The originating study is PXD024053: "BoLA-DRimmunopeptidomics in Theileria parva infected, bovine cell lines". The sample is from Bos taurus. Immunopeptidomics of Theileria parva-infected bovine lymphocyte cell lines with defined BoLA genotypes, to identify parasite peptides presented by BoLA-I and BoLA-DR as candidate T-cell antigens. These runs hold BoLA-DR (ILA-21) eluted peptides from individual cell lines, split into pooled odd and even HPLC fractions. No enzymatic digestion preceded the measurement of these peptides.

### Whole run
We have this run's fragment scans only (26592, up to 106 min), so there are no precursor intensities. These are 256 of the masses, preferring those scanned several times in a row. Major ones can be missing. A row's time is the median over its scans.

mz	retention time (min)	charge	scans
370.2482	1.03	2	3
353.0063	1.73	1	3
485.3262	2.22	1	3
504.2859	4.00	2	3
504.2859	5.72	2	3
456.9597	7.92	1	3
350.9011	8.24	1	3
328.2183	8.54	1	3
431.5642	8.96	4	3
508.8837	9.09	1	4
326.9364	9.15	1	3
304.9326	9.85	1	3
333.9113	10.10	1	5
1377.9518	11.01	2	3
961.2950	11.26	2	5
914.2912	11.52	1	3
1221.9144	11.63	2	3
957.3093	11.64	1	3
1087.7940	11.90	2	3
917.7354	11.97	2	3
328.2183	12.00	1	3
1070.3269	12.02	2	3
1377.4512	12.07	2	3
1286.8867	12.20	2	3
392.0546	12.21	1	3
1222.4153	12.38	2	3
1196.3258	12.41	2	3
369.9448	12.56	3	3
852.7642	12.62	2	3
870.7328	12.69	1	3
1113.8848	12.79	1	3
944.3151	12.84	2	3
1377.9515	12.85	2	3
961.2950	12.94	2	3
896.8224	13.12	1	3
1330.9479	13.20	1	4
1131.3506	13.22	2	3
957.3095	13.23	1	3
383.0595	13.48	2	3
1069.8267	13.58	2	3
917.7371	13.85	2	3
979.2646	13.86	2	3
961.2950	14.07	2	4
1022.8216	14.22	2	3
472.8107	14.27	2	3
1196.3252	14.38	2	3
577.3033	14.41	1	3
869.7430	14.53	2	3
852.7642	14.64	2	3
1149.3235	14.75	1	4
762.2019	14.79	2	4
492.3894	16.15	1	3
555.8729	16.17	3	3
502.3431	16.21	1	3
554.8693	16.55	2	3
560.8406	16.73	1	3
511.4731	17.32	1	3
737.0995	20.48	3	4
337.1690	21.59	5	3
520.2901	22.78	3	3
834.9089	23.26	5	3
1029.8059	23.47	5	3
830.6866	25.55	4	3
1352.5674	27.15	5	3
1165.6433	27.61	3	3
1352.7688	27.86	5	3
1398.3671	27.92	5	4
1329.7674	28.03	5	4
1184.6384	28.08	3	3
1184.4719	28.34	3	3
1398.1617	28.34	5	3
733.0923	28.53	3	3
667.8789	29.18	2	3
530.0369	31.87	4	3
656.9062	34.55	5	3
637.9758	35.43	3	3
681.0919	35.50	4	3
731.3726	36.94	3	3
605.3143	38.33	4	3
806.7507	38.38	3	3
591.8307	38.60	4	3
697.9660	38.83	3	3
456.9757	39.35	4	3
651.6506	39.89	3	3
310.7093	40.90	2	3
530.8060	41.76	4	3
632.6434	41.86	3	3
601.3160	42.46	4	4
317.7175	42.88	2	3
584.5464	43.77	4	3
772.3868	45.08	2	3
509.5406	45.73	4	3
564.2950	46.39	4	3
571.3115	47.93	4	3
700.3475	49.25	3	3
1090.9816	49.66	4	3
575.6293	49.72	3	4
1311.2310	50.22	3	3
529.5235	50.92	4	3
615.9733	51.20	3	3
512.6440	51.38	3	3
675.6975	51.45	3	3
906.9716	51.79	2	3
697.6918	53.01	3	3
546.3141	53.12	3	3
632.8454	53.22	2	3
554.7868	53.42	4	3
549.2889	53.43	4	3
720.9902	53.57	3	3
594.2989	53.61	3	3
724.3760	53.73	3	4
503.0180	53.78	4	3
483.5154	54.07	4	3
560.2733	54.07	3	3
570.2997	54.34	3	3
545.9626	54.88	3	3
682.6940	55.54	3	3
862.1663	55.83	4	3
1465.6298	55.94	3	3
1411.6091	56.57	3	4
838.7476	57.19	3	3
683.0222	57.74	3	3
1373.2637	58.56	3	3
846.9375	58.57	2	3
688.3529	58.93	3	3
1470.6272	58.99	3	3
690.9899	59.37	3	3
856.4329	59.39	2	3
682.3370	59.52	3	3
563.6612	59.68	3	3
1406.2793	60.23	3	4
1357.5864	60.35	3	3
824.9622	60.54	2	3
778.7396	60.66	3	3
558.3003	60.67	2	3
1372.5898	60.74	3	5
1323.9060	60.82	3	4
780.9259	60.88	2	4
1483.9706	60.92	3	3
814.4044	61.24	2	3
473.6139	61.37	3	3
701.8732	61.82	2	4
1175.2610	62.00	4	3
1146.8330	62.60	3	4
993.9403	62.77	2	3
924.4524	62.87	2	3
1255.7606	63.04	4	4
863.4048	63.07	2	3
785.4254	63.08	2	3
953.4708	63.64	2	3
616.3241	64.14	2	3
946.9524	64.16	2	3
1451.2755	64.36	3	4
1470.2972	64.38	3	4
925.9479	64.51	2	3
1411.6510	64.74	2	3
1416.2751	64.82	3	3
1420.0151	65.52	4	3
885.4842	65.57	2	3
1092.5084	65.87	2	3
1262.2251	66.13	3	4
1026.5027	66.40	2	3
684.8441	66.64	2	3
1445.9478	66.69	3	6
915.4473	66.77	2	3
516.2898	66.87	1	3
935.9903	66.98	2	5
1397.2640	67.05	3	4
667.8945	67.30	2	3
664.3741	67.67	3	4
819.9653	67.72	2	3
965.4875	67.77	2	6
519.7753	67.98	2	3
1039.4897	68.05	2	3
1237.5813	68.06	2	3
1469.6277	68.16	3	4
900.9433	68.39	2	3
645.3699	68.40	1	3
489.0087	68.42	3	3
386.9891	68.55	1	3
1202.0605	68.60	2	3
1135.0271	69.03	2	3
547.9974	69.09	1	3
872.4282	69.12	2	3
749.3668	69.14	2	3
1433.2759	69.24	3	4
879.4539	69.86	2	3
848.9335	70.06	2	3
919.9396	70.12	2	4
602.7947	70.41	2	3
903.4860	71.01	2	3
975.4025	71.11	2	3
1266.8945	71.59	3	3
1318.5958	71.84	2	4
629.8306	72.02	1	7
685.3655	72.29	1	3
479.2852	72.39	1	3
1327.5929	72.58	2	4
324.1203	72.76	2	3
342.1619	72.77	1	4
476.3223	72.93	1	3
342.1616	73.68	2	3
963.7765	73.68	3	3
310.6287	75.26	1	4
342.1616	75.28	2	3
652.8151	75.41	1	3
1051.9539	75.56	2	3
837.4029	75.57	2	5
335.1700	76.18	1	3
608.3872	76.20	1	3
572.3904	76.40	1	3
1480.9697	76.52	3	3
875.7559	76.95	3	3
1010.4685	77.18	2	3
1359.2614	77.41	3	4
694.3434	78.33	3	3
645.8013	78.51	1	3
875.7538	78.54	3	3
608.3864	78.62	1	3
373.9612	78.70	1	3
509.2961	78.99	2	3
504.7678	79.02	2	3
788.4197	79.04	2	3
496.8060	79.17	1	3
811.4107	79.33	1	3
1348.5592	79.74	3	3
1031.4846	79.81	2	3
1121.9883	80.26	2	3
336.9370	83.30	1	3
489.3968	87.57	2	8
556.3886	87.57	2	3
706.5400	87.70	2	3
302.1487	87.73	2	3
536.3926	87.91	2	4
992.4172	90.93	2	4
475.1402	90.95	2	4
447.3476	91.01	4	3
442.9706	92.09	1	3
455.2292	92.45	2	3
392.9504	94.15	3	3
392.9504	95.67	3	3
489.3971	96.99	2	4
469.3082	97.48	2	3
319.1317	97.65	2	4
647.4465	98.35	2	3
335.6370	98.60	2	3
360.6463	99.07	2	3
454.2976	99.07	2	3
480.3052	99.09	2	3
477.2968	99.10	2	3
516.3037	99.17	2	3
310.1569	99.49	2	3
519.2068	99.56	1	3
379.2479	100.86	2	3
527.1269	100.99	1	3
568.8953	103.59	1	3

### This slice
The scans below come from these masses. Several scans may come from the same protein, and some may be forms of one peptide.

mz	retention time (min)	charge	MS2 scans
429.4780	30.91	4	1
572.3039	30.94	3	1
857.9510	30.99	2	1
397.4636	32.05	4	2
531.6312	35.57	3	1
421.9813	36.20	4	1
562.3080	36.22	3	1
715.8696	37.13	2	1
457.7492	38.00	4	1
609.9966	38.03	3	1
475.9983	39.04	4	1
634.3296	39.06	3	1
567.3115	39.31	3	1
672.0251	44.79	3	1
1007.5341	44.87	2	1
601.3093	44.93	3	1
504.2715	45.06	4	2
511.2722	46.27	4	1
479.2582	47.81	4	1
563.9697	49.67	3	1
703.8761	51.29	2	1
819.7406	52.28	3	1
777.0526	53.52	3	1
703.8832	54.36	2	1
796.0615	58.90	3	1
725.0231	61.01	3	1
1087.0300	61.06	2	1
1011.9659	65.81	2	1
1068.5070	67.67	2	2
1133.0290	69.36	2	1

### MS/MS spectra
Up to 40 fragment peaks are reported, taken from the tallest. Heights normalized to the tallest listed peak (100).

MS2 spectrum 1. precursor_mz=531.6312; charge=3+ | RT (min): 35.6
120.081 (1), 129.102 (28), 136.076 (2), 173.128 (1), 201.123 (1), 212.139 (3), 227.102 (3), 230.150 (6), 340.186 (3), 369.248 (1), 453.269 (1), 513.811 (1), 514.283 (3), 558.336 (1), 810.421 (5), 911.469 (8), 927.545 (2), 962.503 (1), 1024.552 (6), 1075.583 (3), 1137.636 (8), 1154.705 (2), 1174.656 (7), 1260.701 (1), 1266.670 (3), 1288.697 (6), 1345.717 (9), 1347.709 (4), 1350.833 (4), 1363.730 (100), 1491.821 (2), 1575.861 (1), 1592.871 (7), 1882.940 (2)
Proposed peptide: TKPEILTHDRLVNG (prob. 0.99)
Interpreted peaks: {"y12+": 1363.730, "y12-H2O+": 1345.717, "y8+": 911.469, "y10+": 1137.636, "p+": 1592.871, "b2+": 230.150, "y9+": 1024.552, "y7+": 810.421, "y11+": 1266.670, "int PE": 227.102, "int PEI": 340.186, "b2-H2O+": 212.139, "y13+": 1491.821, "y5+": 558.336, "int PEIL": 453.269}

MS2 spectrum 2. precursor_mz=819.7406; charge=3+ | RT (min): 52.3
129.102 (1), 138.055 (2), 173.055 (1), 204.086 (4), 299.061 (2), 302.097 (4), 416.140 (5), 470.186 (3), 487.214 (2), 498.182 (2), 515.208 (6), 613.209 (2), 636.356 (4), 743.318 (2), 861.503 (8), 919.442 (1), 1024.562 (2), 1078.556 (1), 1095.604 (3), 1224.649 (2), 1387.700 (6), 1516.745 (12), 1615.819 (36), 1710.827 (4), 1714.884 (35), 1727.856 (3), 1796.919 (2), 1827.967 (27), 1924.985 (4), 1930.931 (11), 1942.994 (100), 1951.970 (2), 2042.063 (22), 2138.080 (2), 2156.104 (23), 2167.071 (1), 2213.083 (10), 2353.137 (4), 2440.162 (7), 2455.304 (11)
Proposed peptide: DGENVDLVVEYEAYPKPVHRQ (prob. 0.99)
Interpreted peaks: {"y16+": 1942.994, "y13+": 1615.819, "y14+": 1714.884, "y15+": 1827.967, "y18+": 2156.104, "y17+": 2042.063, "y12+": 1516.745, "y7+": 861.503, "y11+": 1387.700, "b5+": 515.208, "b4+": 416.140, "y16-H2O+": 1924.985, "b3+": 302.097, "y5+": 636.356, "y9+": 1095.604, "b6-NH3+": 613.209, "y10+": 1224.649, "b5-NH3+": 498.182, "y18-H2O+": 2138.080, "y8+": 1024.562, "a5+": 487.214, "b7+": 743.318, "b2+": 173.055, "y18++": 1078.556}

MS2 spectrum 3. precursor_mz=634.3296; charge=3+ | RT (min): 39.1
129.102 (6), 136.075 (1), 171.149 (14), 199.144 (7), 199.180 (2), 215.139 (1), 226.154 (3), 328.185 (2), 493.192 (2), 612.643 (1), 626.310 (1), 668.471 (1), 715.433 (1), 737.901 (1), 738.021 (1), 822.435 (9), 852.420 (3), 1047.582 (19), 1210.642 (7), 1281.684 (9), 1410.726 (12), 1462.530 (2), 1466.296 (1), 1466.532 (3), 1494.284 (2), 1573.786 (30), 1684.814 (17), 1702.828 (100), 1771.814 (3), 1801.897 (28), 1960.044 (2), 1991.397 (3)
Proposed peptide: VVEYEAYPKPVHRQW (prob. 0.99)
Interpreted peaks: {"y13+": 1702.828, "y12+": 1573.786, "y14+": 1801.897, "y8+": 1047.582, "y13-H2O+": 1684.814, "a2+": 171.149, "y11+": 1410.726, "y6+": 822.435, "y10+": 1281.684, "b2+": 199.144, "y9+": 1210.642, "int PK": 226.154, "b3+": 328.185, "int EYEA": 493.192, "imm(Y)": 136.075, "y4+": 626.310, "int PKPVHR": 715.433}

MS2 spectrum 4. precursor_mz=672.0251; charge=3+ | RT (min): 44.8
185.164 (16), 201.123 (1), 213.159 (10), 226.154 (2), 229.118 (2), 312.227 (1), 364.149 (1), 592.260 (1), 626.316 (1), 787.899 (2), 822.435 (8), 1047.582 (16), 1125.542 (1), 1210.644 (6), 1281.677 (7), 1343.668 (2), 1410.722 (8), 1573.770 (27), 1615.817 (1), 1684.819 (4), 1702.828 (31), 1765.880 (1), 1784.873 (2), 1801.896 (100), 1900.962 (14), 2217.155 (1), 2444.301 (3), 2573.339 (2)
Relative to scan 3, the neutral mass is about 113.09 Da heavier. Recurring here: scan 3's y4+, y6+, y8+, y9+, y10+, y11+, y13+ and y14+. Moved by the same mass: scan 3's b2+ to 312.227 (b3+ here).
Proposed peptide: LVVEYEAYPKPVHRQW (prob. 0.99)
Interpreted peaks: {"y14+": 1801.896, "y13+": 1702.828, "y8+": 1047.582, "a2+": 185.164, "y15+": 1900.962, "b2+": 213.159, "y11+": 1410.722, "y6+": 822.435, "y10+": 1281.677, "y9+": 1210.644, "y13-H2O+": 1684.819, "y14-NH3+": 1784.873, "int VE": 229.118, "int PK": 226.154, "b3+": 312.227, "y4+": 626.316, "int VE-CO": 201.123, "int YEA": 364.149}

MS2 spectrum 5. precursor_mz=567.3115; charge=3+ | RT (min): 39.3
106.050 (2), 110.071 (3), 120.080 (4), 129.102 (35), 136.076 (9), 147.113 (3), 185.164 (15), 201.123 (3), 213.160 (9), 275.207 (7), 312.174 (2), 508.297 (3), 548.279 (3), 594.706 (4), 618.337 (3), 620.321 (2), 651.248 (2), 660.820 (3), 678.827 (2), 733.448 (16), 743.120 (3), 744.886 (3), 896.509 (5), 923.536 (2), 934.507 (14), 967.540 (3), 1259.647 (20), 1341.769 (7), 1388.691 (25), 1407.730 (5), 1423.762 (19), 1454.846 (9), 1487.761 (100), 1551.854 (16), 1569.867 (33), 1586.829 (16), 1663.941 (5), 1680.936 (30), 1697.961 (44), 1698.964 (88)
Compared with scan 4, the neutral mass is about 314.14 Da lighter. Shared peaks include that scan's b2+. Moved by the same mass: scan 4's y4+ to 312.174 (y2+ here), y6+ to 508.297 (y4+ here), y8+ to 733.448 (y6+ here), y9+ to 896.509 (y7+ here), y10+ to 967.540 (y8+ here).
Proposed peptide: LVVEYEAYPKPVHR (prob. 0.99)
Interpreted peaks: {"y12+": 1487.761, "y11+": 1388.691, "y10+": 1259.647, "y6+": 733.448, "y13+": 1586.829, "a2+": 185.164, "b2+": 213.160, "imm(Y)": 136.076, "y7+": 896.509, "imm(H)": 110.071, "y4+": 508.297, "y8+": 967.540, "y2+": 312.174}

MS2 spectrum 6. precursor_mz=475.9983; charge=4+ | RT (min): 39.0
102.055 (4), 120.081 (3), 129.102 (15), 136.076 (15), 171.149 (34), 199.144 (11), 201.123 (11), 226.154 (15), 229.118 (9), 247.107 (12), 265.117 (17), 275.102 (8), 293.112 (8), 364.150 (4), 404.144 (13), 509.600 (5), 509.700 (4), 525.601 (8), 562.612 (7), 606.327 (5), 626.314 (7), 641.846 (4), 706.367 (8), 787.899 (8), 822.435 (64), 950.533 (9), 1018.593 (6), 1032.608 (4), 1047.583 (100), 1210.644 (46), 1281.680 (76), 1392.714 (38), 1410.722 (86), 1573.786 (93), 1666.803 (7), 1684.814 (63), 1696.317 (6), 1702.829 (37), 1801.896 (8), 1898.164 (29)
The same neutral mass as scan 3, in a different charge state and at about the same time. Shared peaks include that scan's y6+, y8+, y9+, y10+, y11+, y12+, y13+ and y14+.
Proposed peptide: VVEYEAYPKPVHRQW (prob. 0.99)
Interpreted peaks: {"y8+": 1047.583, "y12+": 1573.786, "y11+": 1410.722, "y10+": 1281.680, "y6+": 822.435, "y13-H2O+": 1684.814, "y9+": 1210.644, "y11-H2O+": 1392.714, "y13+": 1702.829, "a2+": 171.149, "int EY-CO": 265.117, "imm(Y)": 136.076, "int PK": 226.154, "b2+": 199.144, "int VE-CO": 201.123, "int VE": 229.118, "y7+": 950.533, "y14+": 1801.896, "int EY": 293.112, "int EY-H2O": 275.102, "y4+": 626.314, "imm(E)": 102.055, "int YEA": 364.150}

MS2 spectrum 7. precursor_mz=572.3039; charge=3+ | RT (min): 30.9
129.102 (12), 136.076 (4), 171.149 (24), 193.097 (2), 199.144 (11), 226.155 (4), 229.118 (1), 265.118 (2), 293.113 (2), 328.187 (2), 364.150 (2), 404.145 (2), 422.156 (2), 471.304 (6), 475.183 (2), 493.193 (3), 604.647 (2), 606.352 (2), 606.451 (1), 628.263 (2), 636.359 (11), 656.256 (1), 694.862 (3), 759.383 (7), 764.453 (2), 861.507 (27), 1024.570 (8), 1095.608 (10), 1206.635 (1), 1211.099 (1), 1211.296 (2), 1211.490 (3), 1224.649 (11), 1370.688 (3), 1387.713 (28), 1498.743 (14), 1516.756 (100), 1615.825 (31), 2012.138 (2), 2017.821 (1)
Against scan 6, this peptide measures about 186.07 Da lighter. Shared peaks include that scan's b2+. Moved by the same mass: that scan's y6+ to 636.359 (y5+ here), y7+ to 764.453 (y6+ here), y8+ to 861.507 (y7+ here), y9+ to 1024.570 (y8+ here), y10+ to 1095.608 (y9+ here).
Proposed peptide: VVEYEAYPKPVHRQ (prob. 0.99)
Interpreted peaks: {"y12+": 1516.756, "y13+": 1615.825, "y11+": 1387.713, "y7+": 861.507, "a2+": 171.149, "y12-H2O+": 1498.743, "b2+": 199.144, "y5+": 636.359, "y10+": 1224.649, "y9+": 1095.608, "y8+": 1024.570, "int PK": 226.155, "imm(Y)": 136.076, "int EYEA": 493.193, "y11-NH3+": 1370.688, "int EY": 293.113, "b3+": 328.187, "int YEA": 364.150, "int EYE": 422.156, "y6+": 764.453, "int EYE-H2O": 404.145, "int EY-CO": 265.118, "y10-H2O+": 1206.635, "int VE": 229.118}

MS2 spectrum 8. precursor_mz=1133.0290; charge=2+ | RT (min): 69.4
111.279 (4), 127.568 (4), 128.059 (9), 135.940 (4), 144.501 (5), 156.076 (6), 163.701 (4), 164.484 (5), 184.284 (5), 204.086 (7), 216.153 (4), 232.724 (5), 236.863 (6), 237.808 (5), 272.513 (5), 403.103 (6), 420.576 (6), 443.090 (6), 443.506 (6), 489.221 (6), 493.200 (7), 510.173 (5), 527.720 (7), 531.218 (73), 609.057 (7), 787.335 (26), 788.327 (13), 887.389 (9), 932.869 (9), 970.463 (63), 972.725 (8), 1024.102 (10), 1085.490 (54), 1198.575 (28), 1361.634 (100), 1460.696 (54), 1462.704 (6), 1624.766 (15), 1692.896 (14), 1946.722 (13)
Proposed peptide: EINGNNYVYIDPTQLPYDH (prob. 0.90)
Interpreted peaks: {"y11+": 1361.634, "y4+": 531.218, "y8+": 970.463, "y9+": 1085.490, "y12+": 1460.696, "y10+": 1198.575, "b7-H2O+": 787.335, "b7-NH3+": 788.327, "b8-NH3+": 887.389, "y1+": 156.076}

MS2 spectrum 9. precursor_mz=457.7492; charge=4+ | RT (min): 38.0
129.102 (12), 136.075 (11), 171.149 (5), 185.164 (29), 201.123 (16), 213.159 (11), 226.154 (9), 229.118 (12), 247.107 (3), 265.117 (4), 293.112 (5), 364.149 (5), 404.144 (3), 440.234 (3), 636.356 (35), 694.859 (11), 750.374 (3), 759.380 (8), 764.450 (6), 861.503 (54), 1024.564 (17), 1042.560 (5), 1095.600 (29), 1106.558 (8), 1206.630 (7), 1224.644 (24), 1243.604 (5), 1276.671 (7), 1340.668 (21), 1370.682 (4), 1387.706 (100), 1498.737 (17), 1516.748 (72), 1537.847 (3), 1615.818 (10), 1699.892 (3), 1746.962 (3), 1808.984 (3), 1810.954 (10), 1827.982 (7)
Compared with scan 7, the neutral mass is about 113.08 Da heavier. Recurring here: scan 7's y6+, y7+, y8+, y9+, y10+, y11+, y12+ and y13+.
Proposed peptide: LVVEYEAYPKPVHRQ (prob. 0.99)
Interpreted peaks: {"y11+": 1387.706, "y12+": 1516.748, "y7+": 861.503, "y5+": 636.356, "a2+": 185.164, "y9+": 1095.600, "y10+": 1224.644, "y8+": 1024.564, "y12-H2O+": 1498.737, "int VE-CO": 201.123, "int VE": 229.118, "imm(Y)": 136.075, "b2+": 213.159, "y13+": 1615.818, "int PK": 226.154, "y10-H2O+": 1206.630, "y6+": 764.450, "int YEA": 364.149, "int EY": 293.112, "y11-NH3+": 1370.682, "int EY-CO": 265.117, "y3+": 440.234}

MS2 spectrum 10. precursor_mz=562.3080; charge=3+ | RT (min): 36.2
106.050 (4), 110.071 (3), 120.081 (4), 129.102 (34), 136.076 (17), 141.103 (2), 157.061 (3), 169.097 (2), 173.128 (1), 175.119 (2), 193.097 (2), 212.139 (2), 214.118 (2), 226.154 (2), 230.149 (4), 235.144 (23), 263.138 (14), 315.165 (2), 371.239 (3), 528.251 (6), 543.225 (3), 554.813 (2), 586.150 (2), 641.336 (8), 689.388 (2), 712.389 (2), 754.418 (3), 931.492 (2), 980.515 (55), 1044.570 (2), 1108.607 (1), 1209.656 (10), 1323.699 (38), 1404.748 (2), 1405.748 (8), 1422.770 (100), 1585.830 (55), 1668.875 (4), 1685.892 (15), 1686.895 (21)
Proposed peptide: VYVNTKPEILTHDR (prob. 0.99)
Interpreted peaks: {"y12+": 1422.770, "y8+": 980.515, "y13+": 1585.830, "y11+": 1323.699, "a2+": 235.144, "imm(Y)": 136.076, "b2+": 263.138, "y10+": 1209.656, "y5+": 641.336, "y12-NH3+": 1405.748, "y4+": 528.251, "int TK": 230.149, "y6+": 754.418, "imm(H)": 110.071, "y9++": 554.813, "y1+": 175.119, "int VN": 214.118, "b9+": 1044.570, "int VNT": 315.165, "y12-H2O+": 1404.748, "int TK-H2O": 212.139, "int KP": 226.154, "b8+": 931.492, "y9+": 1108.607}

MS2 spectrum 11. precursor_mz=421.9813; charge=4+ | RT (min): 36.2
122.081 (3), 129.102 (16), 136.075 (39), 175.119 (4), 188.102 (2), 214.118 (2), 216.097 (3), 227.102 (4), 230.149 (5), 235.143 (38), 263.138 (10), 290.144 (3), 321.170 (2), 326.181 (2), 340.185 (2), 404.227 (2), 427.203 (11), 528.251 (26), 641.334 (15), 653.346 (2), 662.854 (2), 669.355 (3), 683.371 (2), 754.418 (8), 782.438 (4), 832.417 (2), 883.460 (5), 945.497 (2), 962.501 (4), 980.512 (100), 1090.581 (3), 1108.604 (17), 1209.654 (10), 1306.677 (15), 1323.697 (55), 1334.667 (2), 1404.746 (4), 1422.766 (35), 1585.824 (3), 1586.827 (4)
The same neutral mass as scan 10, at another charge and at about the same time. Shared peaks include that scan's y5+, y6+, y8+, y9+, y10+, y11+, y12+ and y13+.
Proposed peptide: VYVNTKPEILTHDR (prob. 0.99)
Interpreted peaks: {"y8+": 980.512, "y11+": 1323.697, "imm(Y)": 136.075, "a2+": 235.143, "y12+": 1422.766, "y4+": 528.251, "y9+": 1108.604, "y11-NH3+": 1306.677, "y5+": 641.334, "y3+": 427.203, "b2+": 263.138, "y10+": 1209.654, "y6+": 754.418, "y7+": 883.460, "int TK": 230.149, "y1+": 175.119, "y8-H2O+": 962.501, "int PE": 227.102, "y13+ iso1": 1586.827, "y12-H2O+": 1404.746, "int NT": 216.097, "y13+": 1585.824, "y2+": 290.144, "y11-H2O++": 653.346, "y5++": 321.170, "int VN": 214.118, "int PEI": 340.185, "int NT-CO": 188.102}

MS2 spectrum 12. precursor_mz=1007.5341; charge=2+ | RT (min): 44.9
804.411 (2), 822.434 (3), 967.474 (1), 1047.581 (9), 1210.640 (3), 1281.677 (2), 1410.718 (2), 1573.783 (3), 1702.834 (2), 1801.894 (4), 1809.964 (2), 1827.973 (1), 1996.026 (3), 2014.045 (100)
Same neutral mass as scan 4, in a different charge state and at about the same time. Shared peaks include scan 4's y6+, y8+, y9+, y10+, y11+, y13+ and y14+.
Proposed peptide: LVVEYEAYPKPVHRQW (prob. 0.99)
Interpreted peaks: {"p+": 2014.045, "y8+": 1047.581, "y14+": 1801.894, "y6+": 822.434, "y12+": 1573.783, "y9+": 1210.640, "y10+": 1281.677, "y13+": 1702.834, "y11+": 1410.718, "b15+": 1809.964, "b7+": 804.411, "b8+": 967.474}

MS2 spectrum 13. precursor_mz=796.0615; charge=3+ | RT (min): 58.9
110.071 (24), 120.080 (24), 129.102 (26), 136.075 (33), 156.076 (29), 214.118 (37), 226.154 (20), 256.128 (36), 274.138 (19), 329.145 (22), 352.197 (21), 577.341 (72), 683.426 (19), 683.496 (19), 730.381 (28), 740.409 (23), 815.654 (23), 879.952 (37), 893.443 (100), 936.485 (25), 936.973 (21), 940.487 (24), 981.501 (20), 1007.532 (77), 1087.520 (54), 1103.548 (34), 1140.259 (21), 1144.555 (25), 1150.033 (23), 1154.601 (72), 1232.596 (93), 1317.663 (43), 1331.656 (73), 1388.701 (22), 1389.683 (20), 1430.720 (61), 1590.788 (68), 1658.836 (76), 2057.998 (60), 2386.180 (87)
Proposed peptide: VNDGENVDLVVEYEAYPKPVH (prob. 0.99)
Interpreted peaks: {"y10+": 1232.596, "y14+": 1658.836, "y11+": 1331.656, "y5+": 577.341, "y12+": 1430.720, "y18+": 2057.998, "b2+": 214.118, "y9+": 1103.548, "imm(Y)": 136.075, "y1+": 156.076, "y16++": 936.485, "imm(H)": 110.071, "y8+": 940.487, "y6+": 740.409, "b3+": 329.145, "y3+": 352.197, "int PK": 226.154}

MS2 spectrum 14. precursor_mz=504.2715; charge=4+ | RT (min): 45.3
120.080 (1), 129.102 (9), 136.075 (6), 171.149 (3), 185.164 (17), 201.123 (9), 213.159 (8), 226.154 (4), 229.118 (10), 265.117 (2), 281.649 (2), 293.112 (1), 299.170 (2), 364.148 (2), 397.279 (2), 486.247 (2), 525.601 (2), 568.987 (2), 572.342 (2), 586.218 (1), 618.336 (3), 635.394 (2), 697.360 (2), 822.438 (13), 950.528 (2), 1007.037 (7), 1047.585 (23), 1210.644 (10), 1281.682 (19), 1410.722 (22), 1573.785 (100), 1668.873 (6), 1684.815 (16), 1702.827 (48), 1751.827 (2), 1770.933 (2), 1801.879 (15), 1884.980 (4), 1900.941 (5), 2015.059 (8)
Same neutral mass as scan 12, at another charge and at about the same time. Shared peaks include scan 12's y6+, y8+, y9+, y10+, y11+, y12+ and y13+.
Proposed peptide: LVVEYEAYPKPVHRQW (prob. 0.99)
Interpreted peaks: {"y12+": 1573.785, "y13+": 1702.827, "y8+": 1047.585, "y11+": 1410.722, "y10+": 1281.682, "a2+": 185.164, "y13-H2O+": 1684.815, "y6+": 822.438, "y9+": 1210.644, "int VE": 229.118, "int VE-CO": 201.123, "b2+": 213.159, "imm(Y)": 136.075, "int PK": 226.154, "y7+": 950.528, "int EY-CO": 265.117, "int YEA": 364.148, "int EY": 293.112}

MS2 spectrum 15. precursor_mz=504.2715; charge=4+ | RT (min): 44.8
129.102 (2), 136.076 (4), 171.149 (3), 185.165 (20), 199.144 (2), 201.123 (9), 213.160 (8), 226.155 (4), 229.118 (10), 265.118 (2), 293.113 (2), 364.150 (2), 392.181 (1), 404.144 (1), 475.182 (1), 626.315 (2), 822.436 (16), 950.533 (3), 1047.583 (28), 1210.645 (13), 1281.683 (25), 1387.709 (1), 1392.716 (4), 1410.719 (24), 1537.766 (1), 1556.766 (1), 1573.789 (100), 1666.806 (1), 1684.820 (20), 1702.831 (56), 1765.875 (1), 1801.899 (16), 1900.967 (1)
Same precursor as scan 14. The peaks in common include scan 14's y6+, y7+, y8+, y9+, y10+, y11+, y12+ and y13+.
Proposed peptide: LVVEYEAYPKPVHRQW (prob. 0.99)
Interpreted peaks: {"y12+": 1573.789, "y13+": 1702.831, "y8+": 1047.583, "y10+": 1281.683, "y11+": 1410.719, "y13-H2O+": 1684.820, "a2+": 185.165, "y6+": 822.436, "y14+": 1801.899, "y9+": 1210.645, "int VE": 229.118, "int VE-CO": 201.123, "b2+": 213.160, "y11-H2O+": 1392.716, "imm(Y)": 136.076, "int PK": 226.155, "int VV-CO": 171.149, "y7+": 950.533, "int YEA": 364.150, "int EY": 293.113, "int EY-CO": 265.118, "y4+": 626.315, "int VV": 199.144, "y12-NH3+": 1556.766, "int VEY": 392.181, "y15+": 1900.967}

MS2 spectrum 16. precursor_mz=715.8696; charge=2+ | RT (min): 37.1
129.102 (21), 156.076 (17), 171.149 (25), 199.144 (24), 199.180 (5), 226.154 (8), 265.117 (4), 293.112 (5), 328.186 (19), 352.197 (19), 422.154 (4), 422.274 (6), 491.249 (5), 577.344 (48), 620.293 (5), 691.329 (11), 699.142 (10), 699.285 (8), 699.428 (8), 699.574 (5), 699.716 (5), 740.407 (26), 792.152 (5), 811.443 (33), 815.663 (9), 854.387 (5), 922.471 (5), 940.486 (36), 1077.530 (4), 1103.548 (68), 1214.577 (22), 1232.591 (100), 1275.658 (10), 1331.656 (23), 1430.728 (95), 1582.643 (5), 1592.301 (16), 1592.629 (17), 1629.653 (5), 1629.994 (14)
Relative to scan 7, the neutral mass is about 284.17 Da lighter. The peaks in common include scan 7's b2+ and b3+. Shifted by that mass: scan 7's y5+ to 352.197 (y3+ here), y7+ to 577.344 (y5+ here), y8+ to 740.407 (y6+ here), y9+ to 811.443 (y7+ here), y10+ to 940.486 (y8+ here).
Proposed peptide: VVEYEAYPKPVH (prob. 0.99)
Interpreted peaks: {"y10+": 1232.591, "p+": 1430.728, "y9+": 1103.548, "y5+": 577.344, "y8+": 940.486, "y7+": 811.443, "y6+": 740.407, "a2+": 171.149, "b2+": 199.144, "y11+": 1331.656, "y10-H2O+": 1214.577, "y3+": 352.197, "b3+": 328.186, "y1+": 156.076, "b6+": 691.329, "b11+": 1275.658, "int PK": 226.154, "int PKPV": 422.274, "b4+": 491.249, "b7+": 854.387, "int EY": 293.112, "b5+": 620.293, "y8-H2O+": 922.471, "int EYE": 422.154, "int EY-CO": 265.117}

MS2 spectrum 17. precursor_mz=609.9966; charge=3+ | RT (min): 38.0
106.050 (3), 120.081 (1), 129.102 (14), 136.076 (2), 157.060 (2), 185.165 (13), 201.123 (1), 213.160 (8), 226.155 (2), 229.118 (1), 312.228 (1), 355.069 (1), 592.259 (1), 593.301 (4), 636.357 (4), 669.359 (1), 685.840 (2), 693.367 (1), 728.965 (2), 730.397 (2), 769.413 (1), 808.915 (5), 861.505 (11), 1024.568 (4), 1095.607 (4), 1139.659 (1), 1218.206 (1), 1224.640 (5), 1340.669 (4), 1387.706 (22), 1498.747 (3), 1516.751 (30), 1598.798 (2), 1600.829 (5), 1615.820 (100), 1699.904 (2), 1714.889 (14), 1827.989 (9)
The same neutral mass as scan 9, at another charge and at about the same time. Recurring here: that scan's y5+, y7+, y8+, y9+, y10+, y11+, y12+ and y13+.
Proposed peptide: LVVEYEAYPKPVHRQ (prob. 0.99)
Interpreted peaks: {"y13+": 1615.820, "y12+": 1516.751, "y11+": 1387.706, "y14+": 1714.889, "a2+": 185.165, "y7+": 861.505, "b2+": 213.160, "y10+": 1224.640, "y5+": 636.357, "y9+": 1095.607, "y8+": 1024.568, "y12-H2O+": 1498.747, "imm(Y)": 136.076, "y13-NH3+": 1598.798, "y11-NH3++": 685.840, "int PK": 226.155, "int VE": 229.118, "b3+": 312.228, "int VE-CO": 201.123}

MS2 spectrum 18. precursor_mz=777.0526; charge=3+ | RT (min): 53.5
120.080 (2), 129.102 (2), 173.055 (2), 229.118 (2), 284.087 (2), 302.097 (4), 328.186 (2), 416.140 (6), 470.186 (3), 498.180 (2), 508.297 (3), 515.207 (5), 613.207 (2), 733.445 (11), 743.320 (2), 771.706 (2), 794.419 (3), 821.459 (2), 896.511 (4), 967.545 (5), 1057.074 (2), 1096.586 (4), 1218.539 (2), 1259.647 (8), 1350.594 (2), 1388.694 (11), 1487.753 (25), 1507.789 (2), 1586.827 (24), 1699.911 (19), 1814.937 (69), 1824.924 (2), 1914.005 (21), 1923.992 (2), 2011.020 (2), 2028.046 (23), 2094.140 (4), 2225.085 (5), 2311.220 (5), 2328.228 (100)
Relative to scan 2, this peptide measures about 128.06 Da lighter. Shared peaks include scan 2's b2+, b3+, b4+, b5+ and b7+. Moved by the same mass: that scan's y5+ to 508.297 (y4+ here), y7+ to 733.445 (y6+ here), y8+ to 896.511 (y7+ here), y9+ to 967.545 (y8+ here), y10+ to 1096.586 (y9+ here).
Proposed peptide: DGENVDLVVEYEAYPKPVHR (prob. 0.99)
Interpreted peaks: {"y15+": 1814.937, "y12+": 1487.753, "y13+": 1586.827, "y17+": 2028.046, "y16+": 1914.005, "y14+": 1699.911, "y11+": 1388.694, "y6+": 733.445, "y10+": 1259.647, "b4+": 416.140, "b5+": 515.207, "y8+": 967.545, "y7+": 896.511, "b3+": 302.097, "y9+": 1096.586, "y4+": 508.297, "b2+": 173.055, "b5-NH3+": 498.180, "y17-NH3+": 2011.020, "int VDL": 328.186, "b6-NH3+": 613.207, "b7+": 743.320, "int DL": 229.118, "b3-H2O+": 284.087}

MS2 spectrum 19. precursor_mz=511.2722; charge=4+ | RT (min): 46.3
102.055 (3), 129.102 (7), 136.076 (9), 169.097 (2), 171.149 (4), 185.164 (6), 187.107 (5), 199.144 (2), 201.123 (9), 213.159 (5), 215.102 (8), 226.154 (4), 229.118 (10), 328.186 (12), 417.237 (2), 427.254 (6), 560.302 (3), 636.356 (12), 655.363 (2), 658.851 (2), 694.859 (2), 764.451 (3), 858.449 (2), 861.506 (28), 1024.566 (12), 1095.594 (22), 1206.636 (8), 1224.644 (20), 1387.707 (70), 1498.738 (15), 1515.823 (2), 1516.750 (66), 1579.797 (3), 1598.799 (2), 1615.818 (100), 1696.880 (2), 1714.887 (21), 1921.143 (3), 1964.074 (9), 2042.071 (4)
Relative to scan 17, this peptide measures about 214.09 Da heavier. Recurring here: scan 17's y7+, y8+, y9+, y10+, y11+, y12+, y13+ and y14+. Moved by the same mass: scan 17's b2+ to 427.254 (b4+ here).
Proposed peptide: VDLVVEYEAYPKPVHRQ (prob. 0.99)
Interpreted peaks: {"y13+": 1615.818, "y11+": 1387.707, "y12+": 1516.750, "y7+": 861.506, "y9+": 1095.594, "y14+": 1714.887, "y10+": 1224.644, "y12-H2O+": 1498.738, "b3+": 328.186, "y8+": 1024.566, "y5+": 636.356, "int DL": 229.118, "imm(Y)": 136.076, "int DL-CO": 201.123, "b2+": 215.102, "y10-H2O+": 1206.636, "int LV-CO": 185.164, "b4+": 427.254, "a2+": 187.107, "int LV": 213.159, "int PK": 226.154, "int VV-CO": 171.149, "p+": 2042.071, "imm(E)": 102.055, "y6+": 764.451, "y13-NH3+": 1598.799, "int VV": 199.144, "b12-H2O++": 694.859, "b6+": 655.363, "y14-H2O+": 1696.880}

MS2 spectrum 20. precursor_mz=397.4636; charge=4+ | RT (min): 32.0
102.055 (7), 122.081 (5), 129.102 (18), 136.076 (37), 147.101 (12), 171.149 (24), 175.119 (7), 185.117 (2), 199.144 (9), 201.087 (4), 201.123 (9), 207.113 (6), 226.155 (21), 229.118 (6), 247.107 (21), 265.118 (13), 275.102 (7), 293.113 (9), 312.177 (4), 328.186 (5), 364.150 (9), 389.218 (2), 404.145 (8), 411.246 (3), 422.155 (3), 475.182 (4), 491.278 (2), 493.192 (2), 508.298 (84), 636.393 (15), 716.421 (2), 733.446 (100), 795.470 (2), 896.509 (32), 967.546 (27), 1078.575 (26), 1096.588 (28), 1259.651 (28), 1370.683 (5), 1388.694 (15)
Compared with scan 5, the neutral mass is about 113.09 Da lighter. Shared peaks include that scan's y2+, y4+, y6+, y7+, y8+, y10+ and y11+.
Proposed peptide: VVEYEAYPKPVHR (prob. 0.99)
Interpreted peaks: {"y6+": 733.446, "y4+": 508.298, "imm(Y)": 136.076, "y7+": 896.509, "y10+": 1259.651, "y9+": 1096.588, "y8+": 967.546, "y9-H2O+": 1078.575, "a2+": 171.149, "int PK": 226.155, "y5+": 636.393, "y11+": 1388.694, "int EY-CO": 265.118, "int EY": 293.113, "int YEA": 364.150, "int VE-CO": 201.123, "b2+": 199.144, "int EYE-H2O": 404.145, "int EY-H2O": 275.102, "y1+": 175.119, "imm(E)": 102.055, "int VE": 229.118, "y11-H2O+": 1370.683, "b3+": 328.186, "y2+": 312.177, "int EA": 201.087, "int EYE": 422.155, "y3+": 411.246, "int EYEA": 493.192, "y6-NH3+": 716.421, "int YPK": 389.218}

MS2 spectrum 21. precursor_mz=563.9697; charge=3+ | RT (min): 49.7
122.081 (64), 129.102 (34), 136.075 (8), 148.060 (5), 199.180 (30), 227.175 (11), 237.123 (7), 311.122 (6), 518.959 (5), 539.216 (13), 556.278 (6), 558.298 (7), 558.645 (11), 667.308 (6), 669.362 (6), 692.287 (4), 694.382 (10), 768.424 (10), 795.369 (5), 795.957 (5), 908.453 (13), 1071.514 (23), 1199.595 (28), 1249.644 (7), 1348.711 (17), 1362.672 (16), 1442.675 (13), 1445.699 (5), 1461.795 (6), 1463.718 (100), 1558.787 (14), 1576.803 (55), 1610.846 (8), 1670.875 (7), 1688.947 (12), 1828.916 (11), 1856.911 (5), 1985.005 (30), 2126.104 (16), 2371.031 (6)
Proposed peptide: ILTYKYLQKPMYE (prob. 0.99)
Interpreted peaks: {"y11+": 1463.718, "y12+": 1576.803, "a2+": 199.180, "y8+": 1071.514, "y10+": 1362.672, "y12-H2O+": 1558.787, "y4+": 539.216, "y7+": 908.453, "b2+": 227.175, "imm(Y)": 136.075, "y5+": 667.308, "y2+": 311.122, "int TYKY": 556.278, "y11-H2O+": 1445.699, "y1+": 148.060, "y6+": 795.369}

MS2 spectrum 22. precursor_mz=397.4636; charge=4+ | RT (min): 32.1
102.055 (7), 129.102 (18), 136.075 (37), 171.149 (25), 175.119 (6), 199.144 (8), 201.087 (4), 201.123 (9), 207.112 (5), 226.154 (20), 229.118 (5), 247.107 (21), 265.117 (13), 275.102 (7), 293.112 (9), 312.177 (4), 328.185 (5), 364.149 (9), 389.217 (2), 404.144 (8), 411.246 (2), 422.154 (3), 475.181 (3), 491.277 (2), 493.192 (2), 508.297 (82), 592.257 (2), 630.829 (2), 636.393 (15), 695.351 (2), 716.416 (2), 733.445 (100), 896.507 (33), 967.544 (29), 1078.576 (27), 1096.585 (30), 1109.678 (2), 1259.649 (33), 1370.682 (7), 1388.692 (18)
The same precursor as scan 20 and at about the same time. Shared peaks include scan 20's y4+, y5+, y6+, y7+, y8+, y9+, y10+ and y11+.
Proposed peptide: VVEYEAYPKPVHR (prob. 0.99)
Interpreted peaks: {"y6+": 733.445, "y4+": 508.297, "imm(Y)": 136.075, "y7+": 896.507, "y10+": 1259.649, "y9+": 1096.585, "y8+": 967.544, "y9-H2O+": 1078.576, "a2+": 171.149, "int PK": 226.154, "y11+": 1388.692, "y5+": 636.393, "int EY-CO": 265.117, "int EY": 293.112, "int YEA": 364.149, "int VE-CO": 201.123, "b2+": 199.144, "int EYE-H2O": 404.144, "y11-H2O+": 1370.682, "imm(E)": 102.055, "int EY-H2O": 275.102, "y1+": 175.119, "int VE": 229.118, "b3+": 328.185, "y2+": 312.177, "int EA": 201.087, "int EYE": 422.154, "y3+": 411.246, "int EYEA": 493.192, "int YPK": 389.217, "y6-NH3+": 716.416}

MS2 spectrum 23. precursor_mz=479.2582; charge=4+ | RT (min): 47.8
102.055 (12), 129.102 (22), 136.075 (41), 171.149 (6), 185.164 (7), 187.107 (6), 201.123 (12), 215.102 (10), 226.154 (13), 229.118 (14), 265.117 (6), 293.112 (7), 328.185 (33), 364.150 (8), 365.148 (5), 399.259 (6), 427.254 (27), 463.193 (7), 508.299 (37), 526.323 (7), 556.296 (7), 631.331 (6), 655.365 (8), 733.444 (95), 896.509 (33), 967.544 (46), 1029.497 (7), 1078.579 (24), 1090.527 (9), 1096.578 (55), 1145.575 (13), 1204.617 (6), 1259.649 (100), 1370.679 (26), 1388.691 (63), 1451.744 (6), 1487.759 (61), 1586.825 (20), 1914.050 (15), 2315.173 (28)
Relative to scan 19, this peptide measures about 128.06 Da lighter. Recurring here: that scan's b2+, b3+, b4+ and b6+. Moved by the same mass: scan 19's y5+ to 508.299 (y4+ here), y7+ to 733.444 (y6+ here), y8+ to 896.509 (y7+ here), y9+ to 967.544 (y8+ here), y10+ to 1096.578 (y9+ here).
Proposed peptide: VDLVVEYEAYPKPVHR (prob. 0.99)
Interpreted peaks: {"y10+": 1259.649, "y6+": 733.444, "y11+": 1388.691, "y12+": 1487.759, "y9+": 1096.578, "y8+": 967.544, "imm(Y)": 136.075, "y4+": 508.299, "y7+": 896.509, "b3+": 328.185, "b4+": 427.254, "y11-H2O+": 1370.679, "y9-H2O+": 1078.579, "y13+": 1586.825, "int DL": 229.118, "int PK": 226.154, "imm(E)": 102.055, "int DL-CO": 201.123, "b2+": 215.102, "int YEA": 364.150, "b6+": 655.365, "b5+": 526.323, "int EY": 293.112, "a4+": 399.259, "int EY-CO": 265.117, "a2+": 187.107}

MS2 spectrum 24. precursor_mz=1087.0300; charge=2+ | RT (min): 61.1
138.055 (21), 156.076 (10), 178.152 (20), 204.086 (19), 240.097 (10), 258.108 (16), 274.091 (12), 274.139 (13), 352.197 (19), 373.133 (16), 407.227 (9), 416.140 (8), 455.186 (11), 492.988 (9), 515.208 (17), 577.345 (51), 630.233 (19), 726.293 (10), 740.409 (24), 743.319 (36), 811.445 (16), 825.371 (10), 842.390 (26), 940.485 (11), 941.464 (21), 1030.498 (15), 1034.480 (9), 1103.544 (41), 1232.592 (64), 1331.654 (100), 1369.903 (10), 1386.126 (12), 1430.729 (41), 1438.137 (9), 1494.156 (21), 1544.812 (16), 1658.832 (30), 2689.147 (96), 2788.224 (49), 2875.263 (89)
Against scan 18, the neutral mass is about 156.09 Da lighter. Shared peaks include scan 18's b4+, b5+ and b7+. Shifted by that mass: scan 18's y4+ to 352.197 (y3+ here), y6+ to 577.345 (y5+ here), y7+ to 740.409 (y6+ here), y8+ to 811.445 (y7+ here), y9+ to 940.485 (y8+ here).
Proposed peptide: DGENVDLVVEYEAYPKPVH (prob. 0.99)
Interpreted peaks: {"y11+": 1331.654, "y10+": 1232.592, "y5+": 577.345, "y9+": 1103.544, "y12+": 1430.729, "b7+": 743.319, "y14+": 1658.832, "b8+": 842.390, "y6+": 740.409, "b9+": 941.464, "y3+": 352.197, "b6+": 630.233, "b5+": 515.208, "y7+": 811.445, "y8+": 940.485, "y1+": 156.076, "b7-NH3+": 726.293, "b4+": 416.140}

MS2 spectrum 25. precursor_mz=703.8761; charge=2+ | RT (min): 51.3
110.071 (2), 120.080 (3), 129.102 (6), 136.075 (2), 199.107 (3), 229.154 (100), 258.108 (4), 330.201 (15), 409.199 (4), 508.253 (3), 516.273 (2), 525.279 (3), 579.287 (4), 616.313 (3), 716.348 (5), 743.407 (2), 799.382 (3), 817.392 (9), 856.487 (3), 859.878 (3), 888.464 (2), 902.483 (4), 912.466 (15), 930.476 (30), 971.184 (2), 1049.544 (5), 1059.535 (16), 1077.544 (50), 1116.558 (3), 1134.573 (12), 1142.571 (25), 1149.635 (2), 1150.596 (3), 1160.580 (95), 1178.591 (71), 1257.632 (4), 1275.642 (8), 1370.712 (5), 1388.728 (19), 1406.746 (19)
Proposed peptide: EQIHAHTLFTPL (prob. 0.99)
Interpreted peaks: {"y2+": 229.154, "b10-H2O+": 1160.580, "b10+": 1178.591, "b9+": 1077.544, "b8+": 930.476, "p+": 1406.746, "b9-H2O+": 1059.535, "y3+": 330.201, "b8-H2O+": 912.466, "b7+": 817.392, "b11+": 1275.642, "a9+": 1049.544, "b6+": 716.348, "b5+": 579.287, "a8+": 902.483, "b7++": 409.199, "b2+": 258.108, "b11-H2O+": 1257.632, "a10+": 1150.596, "imm(F)": 120.080, "b4+": 508.253, "b7-H2O+": 799.382, "int TP": 199.107, "imm(H)": 110.071, "y10+": 1149.635}

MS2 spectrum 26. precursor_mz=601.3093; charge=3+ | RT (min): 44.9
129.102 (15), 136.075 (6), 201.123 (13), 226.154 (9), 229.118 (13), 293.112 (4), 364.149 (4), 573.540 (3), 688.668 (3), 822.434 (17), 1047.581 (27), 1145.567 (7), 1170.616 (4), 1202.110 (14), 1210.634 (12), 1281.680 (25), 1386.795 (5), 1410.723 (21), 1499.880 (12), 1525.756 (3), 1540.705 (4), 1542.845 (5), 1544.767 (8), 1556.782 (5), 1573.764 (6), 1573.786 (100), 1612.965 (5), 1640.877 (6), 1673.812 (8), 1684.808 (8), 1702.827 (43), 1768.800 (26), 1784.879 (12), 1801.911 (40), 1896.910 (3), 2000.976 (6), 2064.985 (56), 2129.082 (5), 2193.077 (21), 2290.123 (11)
Compared with scan 6, the neutral mass is about 99.06 Da lighter. The peaks in common include scan 6's y6+, y8+, y9+, y10+, y11+, y12+ and y13+.
Proposed peptide: VEYEAYPKPVHRQW (prob. 0.99)
Interpreted peaks: {"y12+": 1573.786, "y13+": 1702.827, "y8+": 1047.581, "y10+": 1281.680, "y11+": 1410.723, "y6+": 822.434, "a2+": 201.123, "b2+": 229.118, "y9+": 1210.634, "int PK": 226.154, "y13-H2O+": 1684.808, "imm(Y)": 136.075, "int YEA": 364.149, "int EY": 293.112}

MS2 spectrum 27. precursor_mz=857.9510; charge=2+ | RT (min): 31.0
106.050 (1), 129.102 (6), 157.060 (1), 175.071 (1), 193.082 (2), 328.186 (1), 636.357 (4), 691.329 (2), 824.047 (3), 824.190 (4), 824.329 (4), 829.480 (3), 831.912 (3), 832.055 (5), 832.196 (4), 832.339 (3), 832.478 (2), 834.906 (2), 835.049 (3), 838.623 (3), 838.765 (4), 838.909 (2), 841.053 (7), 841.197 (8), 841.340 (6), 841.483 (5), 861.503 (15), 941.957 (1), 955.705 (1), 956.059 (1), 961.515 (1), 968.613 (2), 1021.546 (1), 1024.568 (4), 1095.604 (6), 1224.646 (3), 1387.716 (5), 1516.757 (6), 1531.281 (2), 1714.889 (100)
The same neutral mass as scan 7, at another charge and at about the same time. Recurring here: scan 7's b3+, y5+, y7+, y8+, y9+, y10+, y11+ and y12+.
Proposed peptide: VVEYEAYPKPVHRQ (prob. 0.99)
Interpreted peaks: {"p+": 1714.889, "y7+": 861.503, "y9+": 1095.604, "y12+": 1516.757, "y11+": 1387.716, "y8+": 1024.568, "y5+": 636.357, "y10+": 1224.646, "b6+": 691.329, "b3+": 328.186}

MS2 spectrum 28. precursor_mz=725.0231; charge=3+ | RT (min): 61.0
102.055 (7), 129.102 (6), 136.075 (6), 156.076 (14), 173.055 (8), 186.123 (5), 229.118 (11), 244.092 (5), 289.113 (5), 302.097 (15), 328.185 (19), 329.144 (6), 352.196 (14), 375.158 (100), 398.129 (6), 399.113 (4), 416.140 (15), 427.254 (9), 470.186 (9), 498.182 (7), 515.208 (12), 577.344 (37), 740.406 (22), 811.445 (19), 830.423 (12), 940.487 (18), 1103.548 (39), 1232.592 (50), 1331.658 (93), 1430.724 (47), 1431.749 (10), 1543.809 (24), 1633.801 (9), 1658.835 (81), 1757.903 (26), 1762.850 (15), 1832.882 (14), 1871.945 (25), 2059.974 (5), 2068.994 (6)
The same neutral mass as scan 24, at another charge and at about the same time. Shared peaks include that scan's y6+, y7+, y8+, y9+, y10+, y11+, y12+ and y14+.
Proposed peptide: DGENVDLVVEYEAYPKPVH (prob. 0.99)
Interpreted peaks: {"y11+": 1331.658, "y14+": 1658.835, "y10+": 1232.592, "y12+": 1430.724, "y9+": 1103.548, "y5+": 577.344, "y15+": 1757.903, "y16+": 1871.945, "y13+": 1543.809, "y6+": 740.406, "y7+": 811.445, "int VDL": 328.185, "y8+": 940.487, "b4+": 416.140, "b3+": 302.097, "y3+": 352.196, "y1+": 156.076, "b5+": 515.208, "int DL": 229.118, "int VDLV": 427.254, "b2+": 173.055, "b5-NH3+": 498.182, "imm(E)": 102.055, "imm(Y)": 136.075, "b4-H2O+": 398.129, "int NVD": 329.144, "int EN": 244.092, "b4-NH3+": 399.113}

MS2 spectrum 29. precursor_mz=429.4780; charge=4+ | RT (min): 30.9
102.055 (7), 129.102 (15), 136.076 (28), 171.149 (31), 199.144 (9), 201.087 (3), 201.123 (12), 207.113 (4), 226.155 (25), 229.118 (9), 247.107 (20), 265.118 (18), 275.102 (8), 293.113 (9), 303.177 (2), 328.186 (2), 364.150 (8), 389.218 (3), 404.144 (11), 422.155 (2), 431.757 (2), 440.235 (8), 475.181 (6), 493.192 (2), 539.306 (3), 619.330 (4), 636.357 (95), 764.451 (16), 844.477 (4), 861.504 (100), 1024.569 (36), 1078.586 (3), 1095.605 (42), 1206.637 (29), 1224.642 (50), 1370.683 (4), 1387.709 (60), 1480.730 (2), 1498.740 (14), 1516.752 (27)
The same neutral mass as scan 27, at another charge and at about the same time. Shared peaks include that scan's b3+, y5+, y7+, y8+, y9+, y10+, y11+ and y12+.
Proposed peptide: VVEYEAYPKPVHRQ (prob. 0.99)
Interpreted peaks: {"y7+": 861.504, "y5+": 636.357, "y11+": 1387.709, "y10+": 1224.642, "y9+": 1095.605, "y8+": 1024.569, "a2+": 171.149, "y10-H2O+": 1206.637, "imm(Y)": 136.076, "y12+": 1516.752, "int PK": 226.155, "int EY-CO": 265.118, "y6+": 764.451, "y12-H2O+": 1498.740, "int VE-CO": 201.123, "int EYE-H2O": 404.144, "b2+": 199.144, "int EY": 293.113, "int VE": 229.118, "int YEA": 364.150, "int EY-H2O": 275.102, "y3+": 440.235, "imm(E)": 102.055, "y7-NH3+": 844.477, "y5-NH3+": 619.330, "y11-NH3+": 1370.683, "int EA": 201.087, "y9-NH3+": 1078.586, "y4+": 539.306, "int YPK": 389.218, "y2+": 303.177, "int EYE": 422.155, "b3+": 328.186, "int EYEA": 493.192}

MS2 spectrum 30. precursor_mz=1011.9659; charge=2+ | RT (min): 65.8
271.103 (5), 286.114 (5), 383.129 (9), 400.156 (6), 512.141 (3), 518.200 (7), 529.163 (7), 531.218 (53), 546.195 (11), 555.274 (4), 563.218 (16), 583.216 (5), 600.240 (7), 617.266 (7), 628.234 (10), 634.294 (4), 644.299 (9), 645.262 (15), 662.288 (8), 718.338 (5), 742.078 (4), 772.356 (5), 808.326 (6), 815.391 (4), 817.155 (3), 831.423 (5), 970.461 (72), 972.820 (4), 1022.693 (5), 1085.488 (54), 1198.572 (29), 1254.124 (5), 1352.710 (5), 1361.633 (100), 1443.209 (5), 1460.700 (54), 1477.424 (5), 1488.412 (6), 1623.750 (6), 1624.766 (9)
Compared with scan 8, this peptide measures about 242.13 Da lighter. Recurring here: scan 8's y4+, y8+, y9+, y10+, y11+ and y12+.
Proposed peptide: NGNNYVYIDPTQLPYDH (prob. 0.99)
Interpreted peaks: {"y11+": 1361.633, "y8+": 970.461, "y9+": 1085.488, "y12+": 1460.700, "y4+": 531.218, "y10+": 1198.572, "b5+": 563.218, "b6-NH3+": 645.262, "b5-NH3+": 546.195, "y13+ iso1": 1624.766, "b4-NH3+": 383.129, "y5+": 644.299, "b6+": 662.288, "y13+": 1623.750, "b7-NH3+": 808.326, "b4+": 400.156, "y2+": 271.103, "y6+": 772.356, "b3+": 286.114, "a6+": 634.294}

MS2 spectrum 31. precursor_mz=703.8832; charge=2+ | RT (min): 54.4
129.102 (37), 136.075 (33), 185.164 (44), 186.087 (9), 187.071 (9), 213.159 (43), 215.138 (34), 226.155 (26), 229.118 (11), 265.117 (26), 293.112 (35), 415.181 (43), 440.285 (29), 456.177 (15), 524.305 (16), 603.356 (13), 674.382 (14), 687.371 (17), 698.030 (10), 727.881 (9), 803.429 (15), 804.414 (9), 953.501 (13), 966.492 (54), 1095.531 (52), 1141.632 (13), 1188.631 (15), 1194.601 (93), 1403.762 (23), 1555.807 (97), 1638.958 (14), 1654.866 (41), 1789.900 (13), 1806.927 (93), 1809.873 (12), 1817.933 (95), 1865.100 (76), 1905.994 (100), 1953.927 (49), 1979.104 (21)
Relative to scan 5, the neutral mass is about 293.16 Da lighter. The peaks in common include that scan's b2+. Moved by the same mass: that scan's y4+ to 215.138 (y2+ here), y6+ to 440.285 (y4+ here), y8+ to 674.382 (y6+ here), y10+ to 966.492 (y8+ here), y11+ to 1095.531 (y9+ here).
Proposed peptide: LVVEYEAYPKPV (prob. 0.99)
Interpreted peaks: {"y10+": 1194.601, "y8+": 966.492, "y9+": 1095.531, "a2+": 185.164, "b2+": 213.159, "y2+": 215.138, "imm(Y)": 136.075, "y4+": 440.285, "y7+": 803.429, "y6+": 674.382, "b7+": 804.414}
Apparently also in the isolation window: YEYVTALQNLRESKPPDS/3 at m/z 704.02, with b2+ 293.112, y4+ 415.181, b3+ 456.177, y14+ 1555.807, y15+ 1654.866, y16+ 1817.933

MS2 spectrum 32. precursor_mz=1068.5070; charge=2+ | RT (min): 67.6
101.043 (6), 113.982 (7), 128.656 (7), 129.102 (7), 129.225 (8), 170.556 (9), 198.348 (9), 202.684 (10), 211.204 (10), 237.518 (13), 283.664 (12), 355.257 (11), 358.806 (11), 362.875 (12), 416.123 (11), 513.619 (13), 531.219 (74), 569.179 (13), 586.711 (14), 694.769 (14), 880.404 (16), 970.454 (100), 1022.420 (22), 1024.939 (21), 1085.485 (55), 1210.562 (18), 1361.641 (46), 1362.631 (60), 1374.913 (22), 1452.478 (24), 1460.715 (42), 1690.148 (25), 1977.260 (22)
Compared with scan 30, this peptide measures about 113.08 Da heavier. Shared peaks include that scan's y4+, y8+, y9+, y11+ and y12+.
Proposed peptide: INGNNYVYIDPTQLPYDH (prob. 0.90)
Interpreted peaks: {"y8+": 970.454, "y4+": 531.219, "y9+": 1085.485, "y11+": 1361.641, "y12+": 1460.715}

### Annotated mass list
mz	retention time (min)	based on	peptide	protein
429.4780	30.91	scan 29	VVEYEAYPKPVHRQ	KIT
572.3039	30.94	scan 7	VVEYEAYPKPVHRQ	KIT
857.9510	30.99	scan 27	VVEYEAYPKPVHRQ	KIT
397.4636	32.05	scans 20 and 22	VVEYEAYPKPVHR	KIT
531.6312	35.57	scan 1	TKPEILTHDRLVNG	KIT
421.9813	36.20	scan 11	VYVNTKPEILTHDR	KIT
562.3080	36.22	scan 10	VYVNTKPEILTHDR	KIT
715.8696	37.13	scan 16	VVEYEAYPKPVH	KIT
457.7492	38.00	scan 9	LVVEYEAYPKPVHRQ	KIT
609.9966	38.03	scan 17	LVVEYEAYPKPVHRQ	KIT
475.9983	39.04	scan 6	VVEYEAYPKPVHRQW	KIT
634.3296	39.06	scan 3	VVEYEAYPKPVHRQW	KIT
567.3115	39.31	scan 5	LVVEYEAYPKPVHR	KIT
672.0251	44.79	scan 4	LVVEYEAYPKPVHRQW	KIT
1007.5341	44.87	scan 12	LVVEYEAYPKPVHRQW	KIT
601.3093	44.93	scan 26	VEYEAYPKPVHRQW	KIT
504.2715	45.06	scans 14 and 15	LVVEYEAYPKPVHRQW	KIT
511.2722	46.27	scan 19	VDLVVEYEAYPKPVHRQ	KIT
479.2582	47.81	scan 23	VDLVVEYEAYPKPVHR	KIT
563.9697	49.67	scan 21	ILTYKYLQKPMYE	KIT
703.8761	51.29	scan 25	EQIHAHTLFTPL	KIT
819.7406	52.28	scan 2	DGENVDLVVEYEAYPKPVHRQ	KIT
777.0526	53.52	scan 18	DGENVDLVVEYEAYPKPVHR	KIT
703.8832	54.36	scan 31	LVVEYEAYPKPV	KIT
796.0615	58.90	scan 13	VNDGENVDLVVEYEAYPKPVH	KIT
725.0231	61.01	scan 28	DGENVDLVVEYEAYPKPVH	KIT
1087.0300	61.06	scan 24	DGENVDLVVEYEAYPKPVH	KIT
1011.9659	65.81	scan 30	NGNNYVYIDPTQLPYDH	KIT
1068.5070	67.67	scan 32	INGNNYVYIDPTQLPYDH	KIT
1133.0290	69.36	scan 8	EINGNNYVYIDPTQLPYDH	KIT

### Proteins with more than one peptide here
- Scans 1, 2, 3, 4, 5, 6, 7, 8, 9, 10, 11, 12, 13, 14, 15, 16, 17, 18, 19, 20, 21, 22, 23, 24, 25, 26, 27, 28, 29, 30, 31 and 32: 22 peptides of Mast/stem cell growth factor receptor Kit (KIT, P43481). These scans cover residues 326-349, 408-425, 515-526, 543-555 and 563-581 of its 977 residues.